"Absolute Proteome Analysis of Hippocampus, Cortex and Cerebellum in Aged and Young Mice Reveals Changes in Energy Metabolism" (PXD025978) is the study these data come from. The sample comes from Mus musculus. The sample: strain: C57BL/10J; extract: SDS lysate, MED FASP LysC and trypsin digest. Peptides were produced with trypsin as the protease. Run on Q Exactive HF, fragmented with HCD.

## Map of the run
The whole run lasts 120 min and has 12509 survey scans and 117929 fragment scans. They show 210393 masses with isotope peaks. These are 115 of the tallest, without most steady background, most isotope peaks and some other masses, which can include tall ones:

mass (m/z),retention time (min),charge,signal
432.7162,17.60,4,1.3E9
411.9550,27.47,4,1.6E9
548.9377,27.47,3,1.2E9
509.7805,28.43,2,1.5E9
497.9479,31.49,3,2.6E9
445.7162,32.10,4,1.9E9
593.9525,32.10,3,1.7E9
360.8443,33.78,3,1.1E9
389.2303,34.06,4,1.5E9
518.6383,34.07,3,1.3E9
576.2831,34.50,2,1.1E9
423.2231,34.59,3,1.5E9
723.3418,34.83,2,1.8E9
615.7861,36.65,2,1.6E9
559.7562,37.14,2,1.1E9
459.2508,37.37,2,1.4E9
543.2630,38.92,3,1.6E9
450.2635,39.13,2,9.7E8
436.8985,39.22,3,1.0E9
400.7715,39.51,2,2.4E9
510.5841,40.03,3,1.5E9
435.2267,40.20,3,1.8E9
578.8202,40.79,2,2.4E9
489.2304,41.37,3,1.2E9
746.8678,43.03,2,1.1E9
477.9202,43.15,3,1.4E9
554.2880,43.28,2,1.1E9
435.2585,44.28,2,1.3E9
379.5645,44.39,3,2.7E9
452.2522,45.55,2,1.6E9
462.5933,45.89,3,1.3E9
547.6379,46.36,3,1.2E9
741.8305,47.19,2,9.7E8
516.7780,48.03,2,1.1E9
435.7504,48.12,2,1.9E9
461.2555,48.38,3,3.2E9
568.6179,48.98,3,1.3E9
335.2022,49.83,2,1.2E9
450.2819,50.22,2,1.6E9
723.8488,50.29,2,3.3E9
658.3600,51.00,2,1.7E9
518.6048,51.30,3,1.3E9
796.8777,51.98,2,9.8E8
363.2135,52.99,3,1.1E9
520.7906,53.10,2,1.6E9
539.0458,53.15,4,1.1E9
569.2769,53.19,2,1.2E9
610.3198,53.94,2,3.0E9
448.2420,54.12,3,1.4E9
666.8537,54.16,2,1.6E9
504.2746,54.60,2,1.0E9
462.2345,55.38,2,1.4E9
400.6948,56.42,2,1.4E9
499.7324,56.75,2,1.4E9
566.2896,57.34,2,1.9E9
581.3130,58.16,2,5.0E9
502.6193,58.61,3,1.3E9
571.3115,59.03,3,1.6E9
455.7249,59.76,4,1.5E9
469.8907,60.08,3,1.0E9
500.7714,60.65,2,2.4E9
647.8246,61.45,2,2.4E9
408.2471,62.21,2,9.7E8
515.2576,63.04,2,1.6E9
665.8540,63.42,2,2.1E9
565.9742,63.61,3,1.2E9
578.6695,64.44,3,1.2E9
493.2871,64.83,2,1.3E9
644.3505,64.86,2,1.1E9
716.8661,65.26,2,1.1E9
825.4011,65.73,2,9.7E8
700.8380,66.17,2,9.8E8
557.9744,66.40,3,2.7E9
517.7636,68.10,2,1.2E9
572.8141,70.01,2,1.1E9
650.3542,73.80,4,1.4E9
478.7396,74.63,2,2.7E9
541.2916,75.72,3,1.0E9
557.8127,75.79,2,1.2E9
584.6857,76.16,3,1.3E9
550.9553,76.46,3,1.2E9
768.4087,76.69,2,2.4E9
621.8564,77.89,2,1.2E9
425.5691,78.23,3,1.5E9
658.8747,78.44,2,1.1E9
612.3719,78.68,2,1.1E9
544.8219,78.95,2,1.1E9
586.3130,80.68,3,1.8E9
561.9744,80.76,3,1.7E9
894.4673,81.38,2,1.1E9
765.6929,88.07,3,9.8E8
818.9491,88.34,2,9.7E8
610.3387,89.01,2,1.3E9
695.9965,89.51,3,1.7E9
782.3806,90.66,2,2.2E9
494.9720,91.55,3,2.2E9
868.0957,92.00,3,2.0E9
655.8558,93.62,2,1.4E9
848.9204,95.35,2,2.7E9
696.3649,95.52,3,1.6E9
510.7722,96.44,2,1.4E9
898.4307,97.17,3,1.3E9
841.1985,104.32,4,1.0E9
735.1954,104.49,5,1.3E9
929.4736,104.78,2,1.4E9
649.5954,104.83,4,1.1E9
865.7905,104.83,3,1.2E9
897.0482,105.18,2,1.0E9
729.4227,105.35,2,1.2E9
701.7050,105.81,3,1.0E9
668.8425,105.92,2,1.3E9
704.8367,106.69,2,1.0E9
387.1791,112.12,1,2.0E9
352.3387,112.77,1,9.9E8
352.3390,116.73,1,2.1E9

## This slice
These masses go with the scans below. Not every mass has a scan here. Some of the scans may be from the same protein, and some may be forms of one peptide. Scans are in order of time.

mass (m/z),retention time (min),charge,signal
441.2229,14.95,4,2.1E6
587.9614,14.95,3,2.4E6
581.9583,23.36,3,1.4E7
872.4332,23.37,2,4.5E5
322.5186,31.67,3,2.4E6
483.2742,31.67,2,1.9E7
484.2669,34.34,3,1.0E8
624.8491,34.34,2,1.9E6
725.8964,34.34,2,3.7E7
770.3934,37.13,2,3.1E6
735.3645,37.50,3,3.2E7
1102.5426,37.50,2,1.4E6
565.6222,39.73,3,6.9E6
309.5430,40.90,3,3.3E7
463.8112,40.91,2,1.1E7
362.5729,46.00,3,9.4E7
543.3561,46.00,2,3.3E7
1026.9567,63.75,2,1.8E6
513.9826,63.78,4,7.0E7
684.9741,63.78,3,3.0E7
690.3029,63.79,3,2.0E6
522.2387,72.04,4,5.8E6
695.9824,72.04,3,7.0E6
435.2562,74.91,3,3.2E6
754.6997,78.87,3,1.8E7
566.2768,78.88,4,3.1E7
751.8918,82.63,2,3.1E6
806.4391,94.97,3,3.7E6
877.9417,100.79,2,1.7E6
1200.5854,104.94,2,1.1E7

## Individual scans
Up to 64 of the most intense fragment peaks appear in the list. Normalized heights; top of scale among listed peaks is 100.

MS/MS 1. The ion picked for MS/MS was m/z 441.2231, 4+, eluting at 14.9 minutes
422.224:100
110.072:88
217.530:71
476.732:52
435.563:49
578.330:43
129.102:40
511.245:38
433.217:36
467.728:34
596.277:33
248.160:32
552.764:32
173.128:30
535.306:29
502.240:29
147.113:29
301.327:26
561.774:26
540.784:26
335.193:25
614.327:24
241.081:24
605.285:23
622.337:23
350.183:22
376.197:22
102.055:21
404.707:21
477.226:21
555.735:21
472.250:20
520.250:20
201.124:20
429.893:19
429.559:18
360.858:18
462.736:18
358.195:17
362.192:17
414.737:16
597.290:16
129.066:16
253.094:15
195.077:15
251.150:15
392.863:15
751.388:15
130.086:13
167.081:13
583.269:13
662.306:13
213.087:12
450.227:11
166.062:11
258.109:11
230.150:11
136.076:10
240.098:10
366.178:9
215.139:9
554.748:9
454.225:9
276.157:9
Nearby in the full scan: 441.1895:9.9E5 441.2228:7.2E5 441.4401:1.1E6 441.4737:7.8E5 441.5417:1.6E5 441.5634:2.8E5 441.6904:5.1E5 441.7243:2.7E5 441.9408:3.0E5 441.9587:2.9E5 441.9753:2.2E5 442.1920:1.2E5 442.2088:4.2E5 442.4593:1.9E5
Interpreted peaks: 110.072 imm. H | 129.102 y1-H2O | 130.086 y1-NH3 | 147.113 y1 | 173.128 internal IS-CO | 201.124 internal IS | 230.150 y2-H2O | 248.160 y2 | 335.193 y3 | 376.197 b6++ | 404.707 b7++ | 422.224 y4 | 433.217 b8++ | 467.728 b9-H2O++ | 476.732 b9++ | 511.245 b10-H2O++ | 520.250 b10++ | 535.306 y5 | 561.774 b11-H2O++ | 605.285 b12-H2O++ | 614.327 b5 | 622.337 y6 | 751.388 b6
Match: QRISQ(deam)HGGSSTSLSSTK
Probability: 65%
Competing matches: Q(deam)RISQHGGSSTSLSSTK (confidence 30%)
Protein: Serine/threonine-protein kinase DCLK1 (Dclk1, Q9JLM8)

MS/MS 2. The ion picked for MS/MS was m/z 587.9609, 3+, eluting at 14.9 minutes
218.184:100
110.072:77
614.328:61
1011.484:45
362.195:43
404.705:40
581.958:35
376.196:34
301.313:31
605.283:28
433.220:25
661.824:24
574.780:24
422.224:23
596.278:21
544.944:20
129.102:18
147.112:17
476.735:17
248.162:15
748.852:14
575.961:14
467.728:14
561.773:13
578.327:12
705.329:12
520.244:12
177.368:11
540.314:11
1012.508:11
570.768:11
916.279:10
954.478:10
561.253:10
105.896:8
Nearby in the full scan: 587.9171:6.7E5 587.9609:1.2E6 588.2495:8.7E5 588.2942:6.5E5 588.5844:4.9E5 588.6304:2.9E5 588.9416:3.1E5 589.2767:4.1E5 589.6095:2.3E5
Interpreted peaks: 110.072 imm. H | 129.102 y1-H2O | 147.112 y1 | 248.162 y2 | 362.195 y7++ | 376.196 b6++ | 404.705 b7++ | 422.224 y4 | 433.220 b8++ | 467.728 b9-H2O++ | 476.735 b9++ | 520.244 b10++ | 544.944 y16+++ | 561.773 b11-H2O++ | 570.768 b11++ | 574.780 y12++ | 581.958 p-H2O+++ | 605.283 b12-H2O++ | 614.328 b5 | 661.824 b13-H2O++ | 705.329 b14-H2O++ | 748.852 b15-H2O++ | 954.478 y10 | 1011.484 y11
Match: Q(deam)RISQHGGSSTSLSSTK
Probability: 70%
Competing matches: QRISQ(deam)HGGSSTSLSSTK (confidence 25%)
Protein: Serine/threonine-protein kinase DCLK1 (Dclk1, Q9JLM8)

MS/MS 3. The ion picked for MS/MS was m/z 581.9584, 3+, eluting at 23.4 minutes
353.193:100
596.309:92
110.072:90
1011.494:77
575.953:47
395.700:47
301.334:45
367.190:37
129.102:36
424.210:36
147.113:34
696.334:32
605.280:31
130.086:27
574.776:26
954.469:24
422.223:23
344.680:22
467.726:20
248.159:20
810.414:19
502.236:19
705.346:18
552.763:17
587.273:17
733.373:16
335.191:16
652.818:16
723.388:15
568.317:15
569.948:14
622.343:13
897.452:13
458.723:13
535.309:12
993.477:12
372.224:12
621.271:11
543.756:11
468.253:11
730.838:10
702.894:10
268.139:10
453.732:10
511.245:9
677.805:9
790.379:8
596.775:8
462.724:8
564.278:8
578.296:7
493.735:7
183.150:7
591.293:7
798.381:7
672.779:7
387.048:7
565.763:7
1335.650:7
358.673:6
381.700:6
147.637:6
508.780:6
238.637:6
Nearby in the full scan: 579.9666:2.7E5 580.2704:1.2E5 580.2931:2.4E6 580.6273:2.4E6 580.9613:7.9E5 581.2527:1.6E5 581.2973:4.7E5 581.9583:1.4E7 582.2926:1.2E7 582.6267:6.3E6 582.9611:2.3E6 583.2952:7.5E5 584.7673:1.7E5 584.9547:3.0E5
Interpreted peaks: 110.072 imm. H | 129.102 y1-H2O | 130.086 y1-NH3 | 147.113 y1 | 248.159 y2 | 268.139 b2 | 335.191 y3 | 353.193 y7-H2O++ | 358.673 b6-NH3++ | 367.190 b6++ | 395.700 b7++ | 422.223 y4 | 424.210 b8++ | 458.723 b9-H2O++ | 467.726 b9++ | 468.253 b4 | 502.236 b10-H2O++ | 511.245 b10++ | 535.309 y5 | 552.763 b11-H2O++ | 568.317 a5 | 574.776 y12++ | 575.953 p-H2O+++ | 578.296 b5-H2O | 596.309 b5 | 596.775 b12-NH3++ | 605.280 b12++ | 622.343 y6 | 652.818 b13-H2O++ | 696.334 b14-H2O++ | 705.346 b14++ | 723.388 y7 | 733.373 b6 | 790.379 b16-H2O++ | 810.414 y8 | 897.452 y9 | 954.469 y10 | 993.477 y11-H2O | 1011.494 y11
Match: (pyro)-QRISQHGGSSTSLSSTK
Probability: 99%
Protein: Serine/threonine-protein kinase DCLK1 (Dclk1, Q9JLM8)

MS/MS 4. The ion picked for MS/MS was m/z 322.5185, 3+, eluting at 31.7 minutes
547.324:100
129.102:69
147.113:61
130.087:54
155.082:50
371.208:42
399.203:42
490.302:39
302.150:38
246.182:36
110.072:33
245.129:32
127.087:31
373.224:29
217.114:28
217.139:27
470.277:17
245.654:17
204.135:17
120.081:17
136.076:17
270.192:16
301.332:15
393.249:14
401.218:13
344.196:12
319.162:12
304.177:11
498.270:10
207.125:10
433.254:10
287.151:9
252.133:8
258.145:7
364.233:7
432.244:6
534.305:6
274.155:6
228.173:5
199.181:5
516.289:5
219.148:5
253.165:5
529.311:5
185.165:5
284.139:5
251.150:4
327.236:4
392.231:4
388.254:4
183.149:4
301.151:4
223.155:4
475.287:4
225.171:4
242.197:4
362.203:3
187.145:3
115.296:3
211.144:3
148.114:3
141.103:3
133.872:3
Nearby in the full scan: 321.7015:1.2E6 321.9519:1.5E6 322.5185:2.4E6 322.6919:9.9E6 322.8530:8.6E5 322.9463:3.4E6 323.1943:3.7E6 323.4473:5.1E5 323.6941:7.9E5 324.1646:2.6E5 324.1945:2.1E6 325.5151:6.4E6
Interpreted peaks: 127.087 b2-NH3++ | 129.102 y1-H2O | 130.087 y1-NH3 | 136.076 imm. Y | 147.113 y1 | 148.114 y1 isotope | 204.135 y2 | 242.197 a2 | 253.165 b2-NH3 | 258.145 y5-H2O++ | 270.192 b2 | 301.151 y3-H2O | 319.162 y3 | 401.218 b7-H2O++ | 432.244 y4 | 433.254 b3 | 516.289 b4-H2O | 534.305 b4
Match: RLYTLDGK
Probability: 99%
Protein: Serine/threonine-protein kinase DCLK1 (Dclk1, Q9JLM8)

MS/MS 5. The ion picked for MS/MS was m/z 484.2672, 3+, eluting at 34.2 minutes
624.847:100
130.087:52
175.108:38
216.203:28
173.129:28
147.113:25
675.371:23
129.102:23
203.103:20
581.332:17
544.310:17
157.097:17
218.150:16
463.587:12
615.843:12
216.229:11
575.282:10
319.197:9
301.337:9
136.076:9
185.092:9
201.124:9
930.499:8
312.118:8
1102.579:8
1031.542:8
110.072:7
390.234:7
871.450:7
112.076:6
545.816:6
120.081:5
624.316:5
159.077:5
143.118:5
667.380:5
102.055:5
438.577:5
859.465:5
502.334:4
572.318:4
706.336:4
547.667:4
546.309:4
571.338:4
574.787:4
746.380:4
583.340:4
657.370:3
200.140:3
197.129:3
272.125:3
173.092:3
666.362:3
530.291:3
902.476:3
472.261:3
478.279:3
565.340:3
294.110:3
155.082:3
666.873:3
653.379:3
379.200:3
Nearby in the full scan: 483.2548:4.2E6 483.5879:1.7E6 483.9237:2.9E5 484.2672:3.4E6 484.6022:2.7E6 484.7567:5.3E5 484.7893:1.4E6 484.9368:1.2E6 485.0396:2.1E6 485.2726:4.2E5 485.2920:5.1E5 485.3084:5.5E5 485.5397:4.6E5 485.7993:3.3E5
Interpreted peaks: 129.102 y1-H2O | 130.087 y1-NH3 | 147.113 y1 | 155.082 internal AT-H2O | 159.077 internal SA | 173.092 internal AT | 175.108 a2 | 185.092 b2-H2O | 200.140 y2-H2O | 201.124 y2-NH3 | 203.103 b2 | 218.150 y2 | 272.125 b3-H2O | 319.197 y3 | 379.200 b8-NH3++ | 390.234 y4 | 545.816 y11++ | 581.332 y12++ | 615.843 y13-H2O++ | 624.847 y13++ | 666.362 y14-H2O++ | 675.371 y14++
Match: TTSASRAVSSLATAK
Probability: 99%
Protein: Serine/threonine-protein kinase DCLK1 (Dclk1, Q9JLM8)

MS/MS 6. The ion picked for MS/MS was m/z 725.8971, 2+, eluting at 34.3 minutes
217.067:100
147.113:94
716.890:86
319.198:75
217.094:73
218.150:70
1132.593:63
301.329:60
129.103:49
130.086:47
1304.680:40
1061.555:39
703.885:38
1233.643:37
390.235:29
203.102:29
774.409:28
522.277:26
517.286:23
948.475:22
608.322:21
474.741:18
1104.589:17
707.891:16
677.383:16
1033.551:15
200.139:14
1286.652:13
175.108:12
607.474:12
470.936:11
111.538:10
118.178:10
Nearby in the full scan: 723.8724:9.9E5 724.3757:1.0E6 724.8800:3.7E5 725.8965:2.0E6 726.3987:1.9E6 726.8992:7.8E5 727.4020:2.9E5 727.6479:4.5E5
Same neutral mass as scan 5, at another charge and at about the same time. Shared peaks include that scan's b2, y1, y2, y3 and y4.
Interpreted peaks: 129.103 y1-H2O | 130.086 y1-NH3 | 147.113 y1 | 175.108 a2 | 200.139 y2-H2O | 203.102 b2 | 218.150 y2 | 319.198 y3 | 390.235 y4 | 474.741 b10++ | 522.277 b11-H2O++ | 608.322 b13-H2O++ | 677.383 y7 | 716.890 p-H2O++ | 774.409 b8 | 948.475 b10 | 1061.555 b11 | 1132.593 b12 | 1233.643 b13 | 1304.680 b14
Match: TTSASRAVSSLATAK
Probability: 99%
Protein: Serine/threonine-protein kinase DCLK1 (Dclk1, Q9JLM8)

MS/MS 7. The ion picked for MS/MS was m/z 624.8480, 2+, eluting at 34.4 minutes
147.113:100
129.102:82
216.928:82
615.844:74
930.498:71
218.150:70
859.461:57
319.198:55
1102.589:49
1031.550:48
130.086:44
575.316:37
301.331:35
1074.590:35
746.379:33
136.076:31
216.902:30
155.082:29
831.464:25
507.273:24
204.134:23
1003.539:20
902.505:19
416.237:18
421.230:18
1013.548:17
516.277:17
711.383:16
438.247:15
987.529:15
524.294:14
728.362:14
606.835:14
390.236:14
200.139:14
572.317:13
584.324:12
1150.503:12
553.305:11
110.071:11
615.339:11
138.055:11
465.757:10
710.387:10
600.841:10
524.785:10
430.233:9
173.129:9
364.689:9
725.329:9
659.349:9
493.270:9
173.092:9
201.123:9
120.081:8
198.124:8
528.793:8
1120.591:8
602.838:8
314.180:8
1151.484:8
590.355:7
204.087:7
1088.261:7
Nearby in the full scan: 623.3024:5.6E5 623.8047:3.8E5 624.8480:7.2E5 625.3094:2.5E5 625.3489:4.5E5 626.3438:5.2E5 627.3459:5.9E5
Compared with scan 6, this peptide measures about 202.10 Da lighter. The two peak together, so the shorter may have broken off the longer in the ion source. Recurring here: that scan's y1, y2, y3 and y4. Shifted by that mass: scan 6's b8 to 572.317 (b6 here), b10 to 746.379 (b8 here), b11 to 859.461 (b9 here), b12 to 930.498 (b10 here), b13 to 1031.550 (b11 here).
Interpreted peaks: 129.102 y1-H2O | 130.086 y1-NH3 | 147.113 y1 | 155.082 internal AT-H2O | 173.092 internal AT | 200.139 y2-H2O | 201.123 y2-NH3 | 218.150 y2 | 319.198 y3 | 364.689 b8-H2O++ | 390.236 y4 | 421.230 b9-H2O++ | 430.233 b9++ | 465.757 b10++ | 507.273 b11-H2O++ | 516.277 b11++ | 572.317 b6 | 590.355 y6 | 615.844 p-H2O++ | 659.349 b7 | 728.362 b8-H2O | 746.379 b8 | 831.464 a9 | 859.461 b9 | 902.505 a10 | 930.498 b10 | 1013.548 b11-H2O | 1031.550 b11 | 1074.590 a12 | 1102.589 b12
Match: SASRAVSSLATAK
Probability: 99%
Protein: Serine/threonine-protein kinase DCLK1 (Dclk1, Q9JLM8)

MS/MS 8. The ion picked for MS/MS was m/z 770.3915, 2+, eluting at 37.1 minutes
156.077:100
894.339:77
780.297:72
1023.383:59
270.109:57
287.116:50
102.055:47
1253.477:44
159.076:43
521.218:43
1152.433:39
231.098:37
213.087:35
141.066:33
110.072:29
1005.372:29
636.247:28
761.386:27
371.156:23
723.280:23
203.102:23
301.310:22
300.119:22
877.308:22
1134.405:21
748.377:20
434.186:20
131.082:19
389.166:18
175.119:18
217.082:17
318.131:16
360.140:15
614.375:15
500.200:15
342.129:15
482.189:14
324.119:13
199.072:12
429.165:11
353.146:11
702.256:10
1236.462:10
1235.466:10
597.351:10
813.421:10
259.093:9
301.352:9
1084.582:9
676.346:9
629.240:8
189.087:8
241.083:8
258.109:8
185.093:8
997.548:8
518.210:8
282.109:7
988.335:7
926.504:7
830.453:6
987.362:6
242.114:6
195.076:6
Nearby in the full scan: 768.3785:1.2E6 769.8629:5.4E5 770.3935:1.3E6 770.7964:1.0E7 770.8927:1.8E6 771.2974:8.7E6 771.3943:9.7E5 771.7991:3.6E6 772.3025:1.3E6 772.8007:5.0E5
Interpreted peaks: no assignments
Match: not identified

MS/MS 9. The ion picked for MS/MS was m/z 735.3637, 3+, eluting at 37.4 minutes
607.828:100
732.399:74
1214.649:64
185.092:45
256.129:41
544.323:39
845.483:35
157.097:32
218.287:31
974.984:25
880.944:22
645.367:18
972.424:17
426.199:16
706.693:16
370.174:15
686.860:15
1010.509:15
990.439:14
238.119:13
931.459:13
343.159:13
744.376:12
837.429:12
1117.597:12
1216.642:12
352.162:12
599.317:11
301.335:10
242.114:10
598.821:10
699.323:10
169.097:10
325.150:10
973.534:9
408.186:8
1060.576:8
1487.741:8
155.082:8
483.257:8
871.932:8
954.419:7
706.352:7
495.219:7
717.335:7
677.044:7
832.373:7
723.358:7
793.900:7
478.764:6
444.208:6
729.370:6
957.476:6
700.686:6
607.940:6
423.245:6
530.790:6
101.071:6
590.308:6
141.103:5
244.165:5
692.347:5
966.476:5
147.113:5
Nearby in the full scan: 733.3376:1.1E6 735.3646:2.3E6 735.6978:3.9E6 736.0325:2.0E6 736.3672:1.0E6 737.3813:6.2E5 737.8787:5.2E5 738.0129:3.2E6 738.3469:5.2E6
Interpreted peaks: 101.071 imm. Q | 141.103 internal PA-CO | 147.113 y1 | 155.082 internal PG | 157.097 a2 | 169.097 internal PA | 185.092 b2 | 238.119 b3-H2O | 242.114 internal PGS | 256.129 b3 | 325.150 b4-H2O | 343.159 b4 | 370.174 internal PGSQ | 423.245 y8++ | 426.199 b5-H2O | 444.208 b5 | 478.764 y9-NH3++ | 483.257 internal PGSQL | 530.790 y10++ | 544.323 y5 | 598.821 y12-H2O++ | 599.317 y12-NH3++ | 607.828 y12++ | 645.367 y6 | 686.860 y14++ | 699.323 b8-H2O | 706.352 y22+++ | 706.693 y22+++ isotope | 717.335 b8 | 729.370 p-H2O+++ | 732.399 y7 | 744.376 y15++ | 793.900 y16++ | 832.373 b9 | 837.429 y17++ | 845.483 y8 | 871.932 y18-H2O++ | 880.944 y18++ | 931.459 y19++ | 957.476 b20++ | 966.476 y20-NH3++ | 972.424 b11-H2O | 973.534 y9 | 974.984 y20++ | 990.439 b11 | 1010.509 y21++ | 1060.576 y10 | 1117.597 y11 | 1214.649 y12 | 1487.741 y15
Match: SPASTSSVN(deam)GTPGSQLSTPRSGK
Probability: 99%
Protein: Serine/threonine-protein kinase DCLK1 (Dclk1, Q9JLM8)

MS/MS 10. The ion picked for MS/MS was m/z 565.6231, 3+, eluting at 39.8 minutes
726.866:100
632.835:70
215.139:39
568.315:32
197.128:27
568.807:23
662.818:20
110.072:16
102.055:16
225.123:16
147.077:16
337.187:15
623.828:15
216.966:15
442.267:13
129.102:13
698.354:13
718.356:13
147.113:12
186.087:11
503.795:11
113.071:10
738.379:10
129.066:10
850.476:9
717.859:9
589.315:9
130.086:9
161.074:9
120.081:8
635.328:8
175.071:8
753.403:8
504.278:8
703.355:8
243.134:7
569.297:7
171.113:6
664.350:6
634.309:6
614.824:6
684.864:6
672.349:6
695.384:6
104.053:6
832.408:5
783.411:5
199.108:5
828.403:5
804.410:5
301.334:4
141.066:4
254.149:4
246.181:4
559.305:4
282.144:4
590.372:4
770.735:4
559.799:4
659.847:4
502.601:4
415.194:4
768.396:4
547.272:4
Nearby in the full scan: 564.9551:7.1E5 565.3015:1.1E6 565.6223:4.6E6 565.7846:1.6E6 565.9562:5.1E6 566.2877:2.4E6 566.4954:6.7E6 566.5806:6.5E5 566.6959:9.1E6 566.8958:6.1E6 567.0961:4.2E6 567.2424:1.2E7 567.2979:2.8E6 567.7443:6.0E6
Interpreted peaks: 102.055 a1 | 104.053 imm. M | 129.102 y1-H2O | 130.086 y1-NH3 | 147.077 internal SS-CO | 147.113 y1 | 171.113 internal LG | 175.071 internal SS | 215.139 a2 | 225.123 b2-H2O | 243.134 b2 | 282.144 b3-H2O | 415.194 internal EER | 503.795 y8++ | 559.305 y9-H2O++ | 559.799 y9-NH3++ | 568.315 y9++ | 623.828 y10-H2O++ | 632.835 y10++ | 698.354 y11++ | 717.859 y12-H2O++ | 718.356 y12-NH3++ | 726.866 y12++ | 783.411 y13++ | 850.476 y7
Match: ELGMEERPYSSRLK
Probability: 99%
Protein: ADP-ribosylhydrolase ARH3 (Adprs, Q8CG72)

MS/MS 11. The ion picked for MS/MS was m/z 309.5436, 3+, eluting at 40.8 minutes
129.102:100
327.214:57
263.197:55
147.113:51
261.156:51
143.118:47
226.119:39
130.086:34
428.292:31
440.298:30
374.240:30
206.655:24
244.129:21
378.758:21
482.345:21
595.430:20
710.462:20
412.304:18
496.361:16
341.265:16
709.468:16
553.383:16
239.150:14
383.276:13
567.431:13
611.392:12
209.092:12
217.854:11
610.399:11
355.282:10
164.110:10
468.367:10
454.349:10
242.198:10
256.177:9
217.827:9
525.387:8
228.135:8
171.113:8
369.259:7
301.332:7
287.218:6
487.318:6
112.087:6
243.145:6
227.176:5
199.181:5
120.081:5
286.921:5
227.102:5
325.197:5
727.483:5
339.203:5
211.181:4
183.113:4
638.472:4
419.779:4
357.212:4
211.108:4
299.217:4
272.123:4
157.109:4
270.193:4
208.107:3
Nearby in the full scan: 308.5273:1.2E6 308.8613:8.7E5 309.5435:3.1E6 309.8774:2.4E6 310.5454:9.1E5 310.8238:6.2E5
Interpreted peaks: 112.087 imm. R-NH3 | 129.102 y1-H2O | 130.086 y1-NH3 | 143.118 a2 | 147.113 y1 | 164.110 b3++ | 171.113 b2 | 199.181 internal IL-CO | 227.176 internal IL | 228.135 internal LN | 242.198 internal RI-CO | 243.145 y2-H2O | 244.129 y2-NH3 | 256.177 internal VR | 261.156 y2 | 270.193 internal RI | 299.217 a3 | 327.214 b3 | 357.212 y3-NH3 | 369.259 internal VRI | 374.240 y3 | 378.758 y6++ | 383.276 internal RIL | 412.304 a4 | 419.779 y7-NH3++ | 428.292 y7++ | 440.298 b4 | 482.345 internal VRIL | 496.361 internal RILL | 525.387 a5 | 553.383 b5
Match: AVRILLNK
Probability: 99%
Protein: Serine/threonine-protein kinase DCLK1 (Dclk1, Q9JLM8) (or a close relative)

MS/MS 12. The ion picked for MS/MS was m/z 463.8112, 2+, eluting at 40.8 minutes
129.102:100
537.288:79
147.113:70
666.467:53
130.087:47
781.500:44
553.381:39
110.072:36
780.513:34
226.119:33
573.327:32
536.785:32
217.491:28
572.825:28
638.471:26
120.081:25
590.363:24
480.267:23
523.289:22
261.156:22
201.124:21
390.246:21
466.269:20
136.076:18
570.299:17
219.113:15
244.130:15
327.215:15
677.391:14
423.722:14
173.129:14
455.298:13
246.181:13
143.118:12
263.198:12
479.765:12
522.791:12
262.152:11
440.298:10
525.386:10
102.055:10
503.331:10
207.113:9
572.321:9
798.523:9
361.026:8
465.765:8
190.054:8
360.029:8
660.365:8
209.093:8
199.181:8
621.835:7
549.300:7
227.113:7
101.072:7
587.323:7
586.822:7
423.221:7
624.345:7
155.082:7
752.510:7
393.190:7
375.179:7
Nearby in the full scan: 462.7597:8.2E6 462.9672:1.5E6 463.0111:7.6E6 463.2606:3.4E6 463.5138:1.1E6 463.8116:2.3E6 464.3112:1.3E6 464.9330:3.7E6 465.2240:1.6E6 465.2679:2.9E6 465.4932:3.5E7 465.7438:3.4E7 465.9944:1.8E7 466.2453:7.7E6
Same neutral mass as scan 11, in a different charge state and at about the same time. The peaks in common include that scan's b3, b4, b5, y1 and y2.
Interpreted peaks: 129.102 y1-H2O | 130.087 y1-NH3 | 143.118 a2 | 147.113 y1 | 244.130 y2-NH3 | 261.156 y2 | 327.215 b3 | 440.298 b4 | 455.298 p-NH3++ | 525.386 a5 | 553.381 b5 | 638.471 a6 | 666.467 b6 | 752.510 a7 | 780.513 b7
Match: AVRILLNK
Probability: 99%
Protein: Serine/threonine-protein kinase DCLK1 (Dclk1, Q9JLM8) (or a close relative)

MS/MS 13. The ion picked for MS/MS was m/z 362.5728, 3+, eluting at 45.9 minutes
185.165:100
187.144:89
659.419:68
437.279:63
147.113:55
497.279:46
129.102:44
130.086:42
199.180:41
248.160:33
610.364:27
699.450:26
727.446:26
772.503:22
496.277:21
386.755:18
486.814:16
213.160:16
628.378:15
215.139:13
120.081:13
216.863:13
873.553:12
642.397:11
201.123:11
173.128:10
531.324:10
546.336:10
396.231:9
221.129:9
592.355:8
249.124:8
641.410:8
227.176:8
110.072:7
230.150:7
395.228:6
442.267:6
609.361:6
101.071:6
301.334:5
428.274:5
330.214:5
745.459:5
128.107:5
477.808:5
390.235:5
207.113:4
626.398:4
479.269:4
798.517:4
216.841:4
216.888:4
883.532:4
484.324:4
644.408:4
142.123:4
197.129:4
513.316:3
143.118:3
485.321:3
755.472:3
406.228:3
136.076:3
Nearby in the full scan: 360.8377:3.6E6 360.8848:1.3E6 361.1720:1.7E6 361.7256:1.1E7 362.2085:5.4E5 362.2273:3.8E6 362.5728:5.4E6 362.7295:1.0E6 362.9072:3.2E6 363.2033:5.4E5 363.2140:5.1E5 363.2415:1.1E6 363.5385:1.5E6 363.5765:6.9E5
Interpreted peaks: 129.102 y1-H2O | 130.086 y1-NH3 | 147.113 y1 | 173.128 internal VT-CO | 185.165 a2 | 187.144 internal TI-CO | 197.129 internal TI-H2O | 199.180 internal II-CO | 201.123 internal VT | 213.160 b2 | 215.139 internal TI | 227.176 internal II | 330.214 y6++ | 386.755 y7++ | 390.235 y4 | 428.274 y8-H2O++ | 437.279 y8++ | 477.808 y9-H2O++ | 484.324 internal TIIR | 486.814 y9++ | 546.336 y5 | 641.410 y6-H2O | 642.397 y6-NH3 | 659.419 y6 | 755.472 y7-NH3 | 772.503 y7 | 873.553 y8
Match: LVTIIRSGVK
Probability: 99%
Protein: Serine/threonine-protein kinase DCLK1 (Dclk1, Q9JLM8) (or a close relative)

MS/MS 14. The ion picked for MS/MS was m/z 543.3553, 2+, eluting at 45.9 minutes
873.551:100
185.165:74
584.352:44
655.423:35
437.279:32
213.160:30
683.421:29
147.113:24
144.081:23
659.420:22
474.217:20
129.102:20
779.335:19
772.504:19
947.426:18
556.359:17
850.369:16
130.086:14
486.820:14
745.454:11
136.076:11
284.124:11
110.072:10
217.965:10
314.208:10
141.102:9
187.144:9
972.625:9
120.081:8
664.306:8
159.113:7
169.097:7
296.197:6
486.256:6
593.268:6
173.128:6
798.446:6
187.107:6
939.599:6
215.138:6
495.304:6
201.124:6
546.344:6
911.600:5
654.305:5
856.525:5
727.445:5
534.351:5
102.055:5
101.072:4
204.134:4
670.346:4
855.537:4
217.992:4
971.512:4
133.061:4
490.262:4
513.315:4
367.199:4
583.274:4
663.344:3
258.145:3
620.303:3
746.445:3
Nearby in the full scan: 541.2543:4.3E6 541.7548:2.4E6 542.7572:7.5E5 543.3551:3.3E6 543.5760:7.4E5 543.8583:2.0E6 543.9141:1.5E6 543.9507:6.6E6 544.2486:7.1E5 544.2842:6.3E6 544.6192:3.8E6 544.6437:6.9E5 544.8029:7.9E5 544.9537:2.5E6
The same neutral mass as scan 13, at another charge and at about the same time. Recurring here: that scan's b2, y1, y6, y7, y8 and y8++.
Interpreted peaks: 129.102 y1-H2O | 130.086 y1-NH3 | 147.113 y1 | 173.128 internal VT-CO | 185.165 a2 | 187.144 internal TI-CO | 201.124 internal VT | 213.160 b2 | 215.138 internal TI | 296.197 b3-H2O | 314.208 b3 | 437.279 y8++ | 534.351 p-H2O++ | 659.420 y6 | 772.504 y7 | 855.537 y8-H2O | 856.525 y8-NH3 | 873.551 y8 | 911.600 a9 | 939.599 b9 | 972.625 y9
Match: LVTIIRSGVK
Probability: 99%
Protein: Serine/threonine-protein kinase DCLK1 (Dclk1, Q9JLM8) (or a close relative)

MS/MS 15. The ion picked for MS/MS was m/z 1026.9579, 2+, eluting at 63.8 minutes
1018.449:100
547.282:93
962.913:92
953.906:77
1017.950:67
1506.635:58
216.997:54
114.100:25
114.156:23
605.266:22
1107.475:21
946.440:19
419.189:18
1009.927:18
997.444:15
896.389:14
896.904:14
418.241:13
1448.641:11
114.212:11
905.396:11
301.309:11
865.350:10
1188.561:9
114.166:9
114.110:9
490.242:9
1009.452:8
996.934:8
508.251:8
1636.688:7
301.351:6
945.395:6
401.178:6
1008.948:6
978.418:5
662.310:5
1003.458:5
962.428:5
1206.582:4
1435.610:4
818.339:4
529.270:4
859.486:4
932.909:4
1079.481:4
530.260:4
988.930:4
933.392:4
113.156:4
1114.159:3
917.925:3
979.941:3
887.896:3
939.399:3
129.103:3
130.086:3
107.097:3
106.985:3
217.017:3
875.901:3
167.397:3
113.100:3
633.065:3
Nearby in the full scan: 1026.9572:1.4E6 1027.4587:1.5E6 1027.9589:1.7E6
Interpreted peaks: 129.103 y1-H2O | 130.086 y1-NH3 | 401.178 internal DER | 418.241 y3 | 490.242 b4 | 529.270 y4-H2O | 530.260 y4-NH3 | 547.282 y4 | 605.266 b5 | 662.310 y5 | 818.339 b13++ | 865.350 b7 | 896.389 b14++ | 945.395 b15-NH3++ | 946.440 y7 | 953.906 b15++ | 962.428 y15++ | 1017.950 p-H2O++ | 1018.449 p-NH3++ | 1079.481 a9 | 1107.475 b9 | 1188.561 y9 | 1448.641 y11 | 1506.635 b12
Match: (ac)-SFGRDMELEHFDERDK
Probability: 99%
Protein: Serine/threonine-protein kinase DCLK1 (Dclk1, Q9JLM8)

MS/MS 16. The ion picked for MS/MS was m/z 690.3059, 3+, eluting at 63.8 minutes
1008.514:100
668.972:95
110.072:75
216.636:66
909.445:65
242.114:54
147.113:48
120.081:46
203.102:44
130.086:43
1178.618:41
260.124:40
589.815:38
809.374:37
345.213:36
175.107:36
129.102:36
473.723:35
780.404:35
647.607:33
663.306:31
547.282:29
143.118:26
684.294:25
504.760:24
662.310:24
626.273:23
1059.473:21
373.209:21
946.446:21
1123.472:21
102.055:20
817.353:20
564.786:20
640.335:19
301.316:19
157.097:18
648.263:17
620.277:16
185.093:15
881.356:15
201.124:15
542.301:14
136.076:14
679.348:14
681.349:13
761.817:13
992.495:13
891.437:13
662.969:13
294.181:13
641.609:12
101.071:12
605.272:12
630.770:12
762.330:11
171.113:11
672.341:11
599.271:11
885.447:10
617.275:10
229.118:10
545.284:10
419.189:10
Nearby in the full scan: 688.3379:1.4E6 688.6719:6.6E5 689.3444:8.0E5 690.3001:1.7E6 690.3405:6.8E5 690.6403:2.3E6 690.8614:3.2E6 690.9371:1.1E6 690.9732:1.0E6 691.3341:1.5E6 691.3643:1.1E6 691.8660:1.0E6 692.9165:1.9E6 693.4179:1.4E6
Relative to scan 15, this peptide measures about 15.99 Da heavier. The peaks in common include that scan's b5, y4, y5 and y7. Moved by the same mass: that scan's b9 to 1123.472.
Interpreted peaks: 102.055 a1 | 110.072 imm. H | 120.081 imm. F | 129.102 y1-H2O | 130.086 y1-NH3 | 147.113 y1 | 473.723 y7++ | 547.282 y4 | 605.272 b5 | 630.770 b10++ | 662.310 y5 | 668.972 p-CH4SO+++ | 761.817 b12++ | 809.374 y6 | 817.353 b7-CH4SO | 946.446 y7 | 1059.473 b9-CH4SO | 1123.472 b9
Match: (ac)-SFGRDM(ox)ELEHFDERDK
Probability: 90%
Protein: Serine/threonine-protein kinase DCLK1 (Dclk1, Q9JLM8)
Probably mixed in: TTGIVETHFTFK, charge 2, m/z 690.86; its peaks: 203.102 b2 | 260.124 b3 | 294.181 y2 | 373.209 b4 | 542.301 y4 | 780.404 y6 | 909.445 y7 | 1008.514 y8 | 1178.618 y10

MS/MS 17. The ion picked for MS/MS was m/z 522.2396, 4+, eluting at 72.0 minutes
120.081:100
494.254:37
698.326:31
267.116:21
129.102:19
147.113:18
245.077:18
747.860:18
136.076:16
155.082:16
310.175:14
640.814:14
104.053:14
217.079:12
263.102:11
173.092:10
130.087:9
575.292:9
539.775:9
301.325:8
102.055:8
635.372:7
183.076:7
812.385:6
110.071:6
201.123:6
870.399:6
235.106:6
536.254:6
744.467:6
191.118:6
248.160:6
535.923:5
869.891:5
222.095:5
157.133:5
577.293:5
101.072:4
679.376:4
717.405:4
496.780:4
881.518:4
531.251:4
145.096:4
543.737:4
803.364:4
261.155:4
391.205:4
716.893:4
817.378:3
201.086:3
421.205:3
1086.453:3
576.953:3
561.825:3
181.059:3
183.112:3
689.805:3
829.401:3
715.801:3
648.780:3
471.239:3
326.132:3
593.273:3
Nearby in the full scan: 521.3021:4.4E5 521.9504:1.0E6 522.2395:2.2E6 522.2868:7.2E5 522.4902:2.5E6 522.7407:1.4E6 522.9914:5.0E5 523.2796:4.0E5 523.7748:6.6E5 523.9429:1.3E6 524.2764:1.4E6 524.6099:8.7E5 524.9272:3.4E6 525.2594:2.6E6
Interpreted peaks: 101.072 imm. Q | 102.055 a1 | 104.053 imm. M | 110.071 imm. H | 120.081 imm. F | 129.102 y1-H2O | 130.087 y1-NH3 | 136.076 imm. Y | 147.113 y1 | 173.092 a2 | 183.076 b2-H2O | 201.086 b2 | 217.079 internal DE-CO | 235.106 internal FD-CO | 245.077 internal DE | 263.102 internal FD | 310.175 y2 | 421.205 y3-H2O | 471.239 y7++ | 539.775 y8++ | 575.292 y9++ | 640.814 y10++ | 689.805 y11-NH3++ | 698.326 y11++ | 715.801 b12-H2O++ | 747.860 y12++ | 812.385 y13++ | 869.891 y14++ | 870.399 y14++ isotope
Match: EAFDEVDMAHRFAQEYK
Probability: 99%
Protein: ADP-ribosylhydrolase ARH3 (Adprs, Q8CG72)

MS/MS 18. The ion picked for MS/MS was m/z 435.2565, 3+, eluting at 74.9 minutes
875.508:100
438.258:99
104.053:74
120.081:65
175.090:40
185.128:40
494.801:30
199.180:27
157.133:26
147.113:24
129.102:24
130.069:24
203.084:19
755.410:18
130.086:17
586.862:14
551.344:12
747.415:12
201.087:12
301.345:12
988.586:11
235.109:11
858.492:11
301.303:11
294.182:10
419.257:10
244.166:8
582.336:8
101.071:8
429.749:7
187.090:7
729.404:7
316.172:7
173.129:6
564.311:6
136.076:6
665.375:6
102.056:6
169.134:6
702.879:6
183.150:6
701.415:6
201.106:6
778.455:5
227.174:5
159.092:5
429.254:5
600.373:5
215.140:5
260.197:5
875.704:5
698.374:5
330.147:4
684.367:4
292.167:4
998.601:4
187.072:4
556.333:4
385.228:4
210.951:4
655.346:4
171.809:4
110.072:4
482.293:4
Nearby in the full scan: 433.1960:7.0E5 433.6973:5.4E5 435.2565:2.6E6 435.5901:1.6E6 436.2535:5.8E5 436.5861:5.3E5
Interpreted peaks: no assignments
Match: no reliable match

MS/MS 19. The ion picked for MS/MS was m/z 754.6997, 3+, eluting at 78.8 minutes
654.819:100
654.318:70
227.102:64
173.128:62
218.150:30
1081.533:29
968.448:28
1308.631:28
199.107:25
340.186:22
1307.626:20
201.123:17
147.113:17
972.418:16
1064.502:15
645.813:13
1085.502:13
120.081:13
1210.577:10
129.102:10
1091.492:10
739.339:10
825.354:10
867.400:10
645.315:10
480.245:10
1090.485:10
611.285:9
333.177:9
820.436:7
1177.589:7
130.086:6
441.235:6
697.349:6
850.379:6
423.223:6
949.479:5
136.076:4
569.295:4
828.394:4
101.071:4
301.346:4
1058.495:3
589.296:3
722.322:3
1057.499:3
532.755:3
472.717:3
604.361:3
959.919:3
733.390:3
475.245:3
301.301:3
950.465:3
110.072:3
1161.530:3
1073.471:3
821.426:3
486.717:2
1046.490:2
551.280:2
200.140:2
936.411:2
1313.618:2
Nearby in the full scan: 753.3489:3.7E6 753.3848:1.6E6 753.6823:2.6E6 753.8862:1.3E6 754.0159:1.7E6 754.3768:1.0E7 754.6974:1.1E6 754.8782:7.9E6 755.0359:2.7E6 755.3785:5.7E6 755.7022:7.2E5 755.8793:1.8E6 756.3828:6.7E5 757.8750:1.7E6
Interpreted peaks: 101.071 imm. Q | 120.081 imm. F | 129.102 y1-H2O | 130.086 y1-NH3 | 136.076 imm. Y | 147.113 y1 | 173.128 y3++ | 475.245 y8++ | 486.717 b7++ | 532.755 y9++ | 589.296 y10++ | 604.361 y5 | 820.436 y7 | 825.354 b6 | 949.479 y8 | 972.418 b7 | 1046.490 y9-H2O | 1058.495 b17++ | 1064.502 y9 | 1085.502 b8 | 1177.589 y10 | 1313.618 b10
Match: FRYQDDFLLDESECRVVK
Probability: 99%
Protein: Serine/threonine-protein kinase DCLK1 (Dclk1, Q9JLM8)

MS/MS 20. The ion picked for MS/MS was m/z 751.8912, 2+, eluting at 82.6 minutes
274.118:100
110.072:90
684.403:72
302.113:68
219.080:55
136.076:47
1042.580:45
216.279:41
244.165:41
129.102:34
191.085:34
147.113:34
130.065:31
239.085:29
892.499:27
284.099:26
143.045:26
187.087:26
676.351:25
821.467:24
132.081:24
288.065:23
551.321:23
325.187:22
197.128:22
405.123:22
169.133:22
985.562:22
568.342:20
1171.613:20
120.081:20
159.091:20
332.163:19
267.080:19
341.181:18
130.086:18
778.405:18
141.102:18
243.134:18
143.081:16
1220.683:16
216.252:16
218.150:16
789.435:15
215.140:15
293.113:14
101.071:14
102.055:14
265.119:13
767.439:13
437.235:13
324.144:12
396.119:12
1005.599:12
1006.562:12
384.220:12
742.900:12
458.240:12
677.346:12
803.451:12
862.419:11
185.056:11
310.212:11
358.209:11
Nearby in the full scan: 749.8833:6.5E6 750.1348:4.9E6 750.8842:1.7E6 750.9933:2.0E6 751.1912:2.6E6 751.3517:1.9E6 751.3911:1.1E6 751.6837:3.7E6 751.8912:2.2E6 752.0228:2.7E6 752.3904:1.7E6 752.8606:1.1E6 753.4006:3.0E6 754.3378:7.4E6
Interpreted peaks: 102.055 imm. E | 129.102 y1-H2O | 130.086 y1-NH3 | 147.113 y1 | 191.085 a2 | 219.080 b2 | 332.163 b3 | 676.351 y6 | 789.435 y7 | 985.562 y9 | 1042.580 y10 | 1171.613 y11
Match: SMLEGPVLSAEIEK
Probability: 99%
Protein: Protein tyrosine phosphatase domain-containing protein 1 (Ptpdc1, Q6NZK8)

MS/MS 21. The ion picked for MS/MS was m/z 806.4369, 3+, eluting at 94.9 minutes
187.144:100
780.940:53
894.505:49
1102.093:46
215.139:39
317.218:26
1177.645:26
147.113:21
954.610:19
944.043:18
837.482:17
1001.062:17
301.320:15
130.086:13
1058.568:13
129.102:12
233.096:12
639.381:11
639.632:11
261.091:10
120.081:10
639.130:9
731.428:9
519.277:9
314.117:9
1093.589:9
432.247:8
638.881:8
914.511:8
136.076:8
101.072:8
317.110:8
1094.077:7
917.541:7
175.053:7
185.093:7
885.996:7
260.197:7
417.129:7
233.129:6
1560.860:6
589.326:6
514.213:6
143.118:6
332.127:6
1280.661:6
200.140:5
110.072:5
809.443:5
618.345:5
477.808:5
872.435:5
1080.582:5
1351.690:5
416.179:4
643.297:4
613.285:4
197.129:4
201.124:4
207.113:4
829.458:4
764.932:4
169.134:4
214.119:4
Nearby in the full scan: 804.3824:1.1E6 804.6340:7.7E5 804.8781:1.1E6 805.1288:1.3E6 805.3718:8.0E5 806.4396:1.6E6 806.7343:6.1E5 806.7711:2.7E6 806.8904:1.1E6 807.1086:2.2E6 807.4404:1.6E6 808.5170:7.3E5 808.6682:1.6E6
Interpreted peaks: 101.072 imm. Q | 129.102 y1-H2O | 130.086 y1-NH3 | 136.076 imm. Y | 147.113 y1 | 187.144 a2 | 197.129 b2-H2O | 201.124 internal LS | 214.119 internal NV | 215.139 b2 | 260.197 y2 | 317.110 internal SDN | 317.218 y3 | 416.179 internal SDNV | 432.247 y4 | 514.213 b5-NH3 | 613.285 b6-NH3 | 780.940 y14++ | 809.443 y7 | 837.482 y15++ | 885.996 y16-NH3++ | 894.505 y16++ | 944.043 y17++ | 1001.062 y18++ | 1058.568 y19++ | 1093.589 y20-NH3++ | 1102.093 y20++ | 1560.860 y14
Match: TLSDNVNLPQGVRTIYTIDGLK
Probability: 99%
Protein: Serine/threonine-protein kinase DCLK1 (Dclk1, Q9JLM8)
Probably mixed in: EMACPYSVLVSGDIK, charge 2, m/z 806.39; its peaks: 261.091 b2 | 332.127 b3 | 519.277 y5 | 618.345 y6 | 731.428 y7 | 1177.645 y11 | 1280.661 y12 | 1351.690 y13

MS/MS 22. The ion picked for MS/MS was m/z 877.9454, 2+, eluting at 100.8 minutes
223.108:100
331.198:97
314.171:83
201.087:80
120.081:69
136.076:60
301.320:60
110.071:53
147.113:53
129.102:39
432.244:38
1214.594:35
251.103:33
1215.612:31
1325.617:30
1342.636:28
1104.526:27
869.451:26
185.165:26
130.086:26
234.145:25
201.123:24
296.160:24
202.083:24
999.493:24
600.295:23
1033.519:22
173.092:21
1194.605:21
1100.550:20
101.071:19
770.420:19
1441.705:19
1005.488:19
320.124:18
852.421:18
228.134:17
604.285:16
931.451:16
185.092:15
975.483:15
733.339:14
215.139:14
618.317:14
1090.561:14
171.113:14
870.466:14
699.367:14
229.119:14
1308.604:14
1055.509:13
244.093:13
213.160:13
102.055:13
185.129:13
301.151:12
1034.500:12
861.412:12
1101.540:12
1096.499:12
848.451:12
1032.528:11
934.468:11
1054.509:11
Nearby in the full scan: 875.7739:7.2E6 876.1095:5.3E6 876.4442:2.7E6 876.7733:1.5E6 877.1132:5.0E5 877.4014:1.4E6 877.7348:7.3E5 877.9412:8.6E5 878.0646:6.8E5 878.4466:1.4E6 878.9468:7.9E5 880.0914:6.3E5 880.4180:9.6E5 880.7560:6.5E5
Interpreted peaks: 101.071 imm. Q | 102.055 a1 | 120.081 imm. F | 129.102 y1-H2O | 130.086 y1-NH3 | 147.113 y1 | 173.092 a2 | 185.092 internal PS | 185.129 internal AL | 185.165 internal LV-CO | 201.087 b2 | 213.160 internal LV | 228.134 internal VQ | 234.145 y2 | 296.160 b3-H2O | 314.171 b3 | 331.198 y3 | 432.244 y4 | 618.317 y5 | 852.421 y7 | 999.493 y8 | 1100.550 y9 | 1214.594 y10 | 1325.617 y11-NH3 | 1342.636 y11 | 1441.705 y12
Match: EALVQNTFSFWTPSK
Probability: 90%
Protein: Protein tyrosine phosphatase domain-containing protein 1 (Ptpdc1, Q6NZK8)

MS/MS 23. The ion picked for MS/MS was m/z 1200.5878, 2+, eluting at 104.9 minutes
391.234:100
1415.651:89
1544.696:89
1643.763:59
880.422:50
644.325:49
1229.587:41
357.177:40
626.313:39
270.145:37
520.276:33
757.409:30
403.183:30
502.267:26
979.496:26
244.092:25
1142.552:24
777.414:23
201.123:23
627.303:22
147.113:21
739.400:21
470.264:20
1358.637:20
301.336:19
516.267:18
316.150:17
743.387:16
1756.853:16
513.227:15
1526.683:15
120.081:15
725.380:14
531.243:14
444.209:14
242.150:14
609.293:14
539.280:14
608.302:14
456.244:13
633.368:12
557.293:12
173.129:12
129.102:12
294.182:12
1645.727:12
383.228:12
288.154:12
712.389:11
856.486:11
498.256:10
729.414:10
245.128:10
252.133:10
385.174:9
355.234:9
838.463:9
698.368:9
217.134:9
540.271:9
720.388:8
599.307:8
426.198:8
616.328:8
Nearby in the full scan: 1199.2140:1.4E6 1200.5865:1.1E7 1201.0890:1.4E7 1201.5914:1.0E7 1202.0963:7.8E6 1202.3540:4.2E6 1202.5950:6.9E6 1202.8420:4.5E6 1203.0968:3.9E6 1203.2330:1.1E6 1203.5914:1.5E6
Interpreted peaks: 120.081 imm. F | 129.102 y1-H2O | 147.113 y1 | 173.129 a2 | 201.123 b2 | 217.134 internal PF-CO | 242.150 internal QL | 244.092 internal DQ | 245.128 internal PF | 270.145 b3-H2O | 288.154 b3 | 294.182 y2 | 316.150 internal SLD | 357.177 internal LDQ | 383.228 b4-H2O | 391.234 y3 | 403.183 internal SSLD | 444.209 internal SLDQ | 456.244 internal DQLV | 470.264 internal LDQL | 498.256 b5-H2O | 502.267 y4-H2O | 516.267 b5 | 520.276 y4 | 616.328 y5-NH3 | 626.313 b6-H2O | 627.303 b6-NH3 | 644.325 b6 | 720.388 y6 | 729.414 a7 | 739.400 b7-H2O | 757.409 b7 | 777.414 y7 | 838.463 b8-H2O | 880.422 y8 | 979.496 y9 | 1142.552 y10 | 1229.587 y11 | 1358.637 y12 | 1415.651 y13 | 1526.683 y14-H2O | 1544.696 y14 | 1643.763 y15 | 1756.853 y16
Match: ISSLDQLVEGESYVCGSIEPFK
Probability: 99%
Protein: Serine/threonine-protein kinase DCLK1 (Dclk1, Q9JLM8)

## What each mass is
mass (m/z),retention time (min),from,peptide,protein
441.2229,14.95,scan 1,QRISQ(deam)HGGSSTSLSSTK (site uncertain),Dclk1
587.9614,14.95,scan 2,Q(deam)RISQHGGSSTSLSSTK (site uncertain),Dclk1
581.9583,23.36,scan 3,(pyro)-QRISQHGGSSTSLSSTK,Dclk1
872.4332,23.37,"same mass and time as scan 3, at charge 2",(pyro)-QRISQHGGSSTSLSSTK,Dclk1
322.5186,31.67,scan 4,RLYTLDGK,Dclk1
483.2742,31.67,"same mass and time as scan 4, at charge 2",RLYTLDGK,Dclk1
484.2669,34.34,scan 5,TTSASRAVSSLATAK,Dclk1
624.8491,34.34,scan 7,SASRAVSSLATAK,Dclk1
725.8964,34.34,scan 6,TTSASRAVSSLATAK,Dclk1
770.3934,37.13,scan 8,no label,-
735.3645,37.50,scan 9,SPASTSSVN(deam)GTPGSQLSTPRSGK,Dclk1
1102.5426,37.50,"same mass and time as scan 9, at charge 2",SPASTSSVN(deam)GTPGSQLSTPRSGK,Dclk1
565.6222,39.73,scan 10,ELGMEERPYSSRLK,Adprs
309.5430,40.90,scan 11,AVRILLNK,Dclk1 (or a close relative)
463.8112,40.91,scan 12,AVRILLNK,Dclk1 (or a close relative)
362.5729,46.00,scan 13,LVTIIRSGVK,Dclk1 (or a close relative)
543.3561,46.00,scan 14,LVTIIRSGVK,Dclk1 (or a close relative)
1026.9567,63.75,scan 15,(ac)-SFGRDMELEHFDERDK,Dclk1
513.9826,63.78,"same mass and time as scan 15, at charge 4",(ac)-SFGRDMELEHFDERDK,Dclk1
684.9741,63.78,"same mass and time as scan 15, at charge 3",(ac)-SFGRDMELEHFDERDK,Dclk1
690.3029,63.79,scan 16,(ac)-SFGRDM(ox)ELEHFDERDK,Dclk1
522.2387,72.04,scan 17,EAFDEVDMAHRFAQEYK,Adprs
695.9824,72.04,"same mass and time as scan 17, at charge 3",EAFDEVDMAHRFAQEYK,Adprs
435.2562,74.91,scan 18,no label,-
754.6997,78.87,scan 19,FRYQDDFLLDESECRVVK,Dclk1
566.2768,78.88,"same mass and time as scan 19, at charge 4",FRYQDDFLLDESECRVVK,Dclk1
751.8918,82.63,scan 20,SMLEGPVLSAEIEK,Ptpdc1
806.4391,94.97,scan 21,TLSDNVNLPQGVRTIYTIDGLK,Dclk1
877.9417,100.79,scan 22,EALVQNTFSFWTPSK,Ptpdc1
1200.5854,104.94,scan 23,ISSLDQLVEGESYVCGSIEPFK,Dclk1

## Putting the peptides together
- Scans 1, 2, 3, 4, 5, 6, 7, 9, 11, 12, 13, 14, 15, 16, 19, 21 and 23: 11 peptides of Serine/threonine-protein kinase DCLK1 (Dclk1, Q9JLM8). These scans cover residues 2-17, 94-115, 117-138, 156-170, 187-196, 200-207, 233-240, 263-280, 307-329 and 344-360 of its 756 residues. 2 of the peptides could also come from a close relative.
- Scans 10 and 17: 2 peptides of ADP-ribosylhydrolase ARH3 (Adprs, Q8CG72). These scans cover residues 99-115 and 240-253 of its 370 residues.
- Scans 20 and 22: 2 peptides of Protein tyrosine phosphatase domain-containing protein 1 (Ptpdc1, Q6NZK8). These scans cover residues 309-322 and 446-460 of its 747 residues.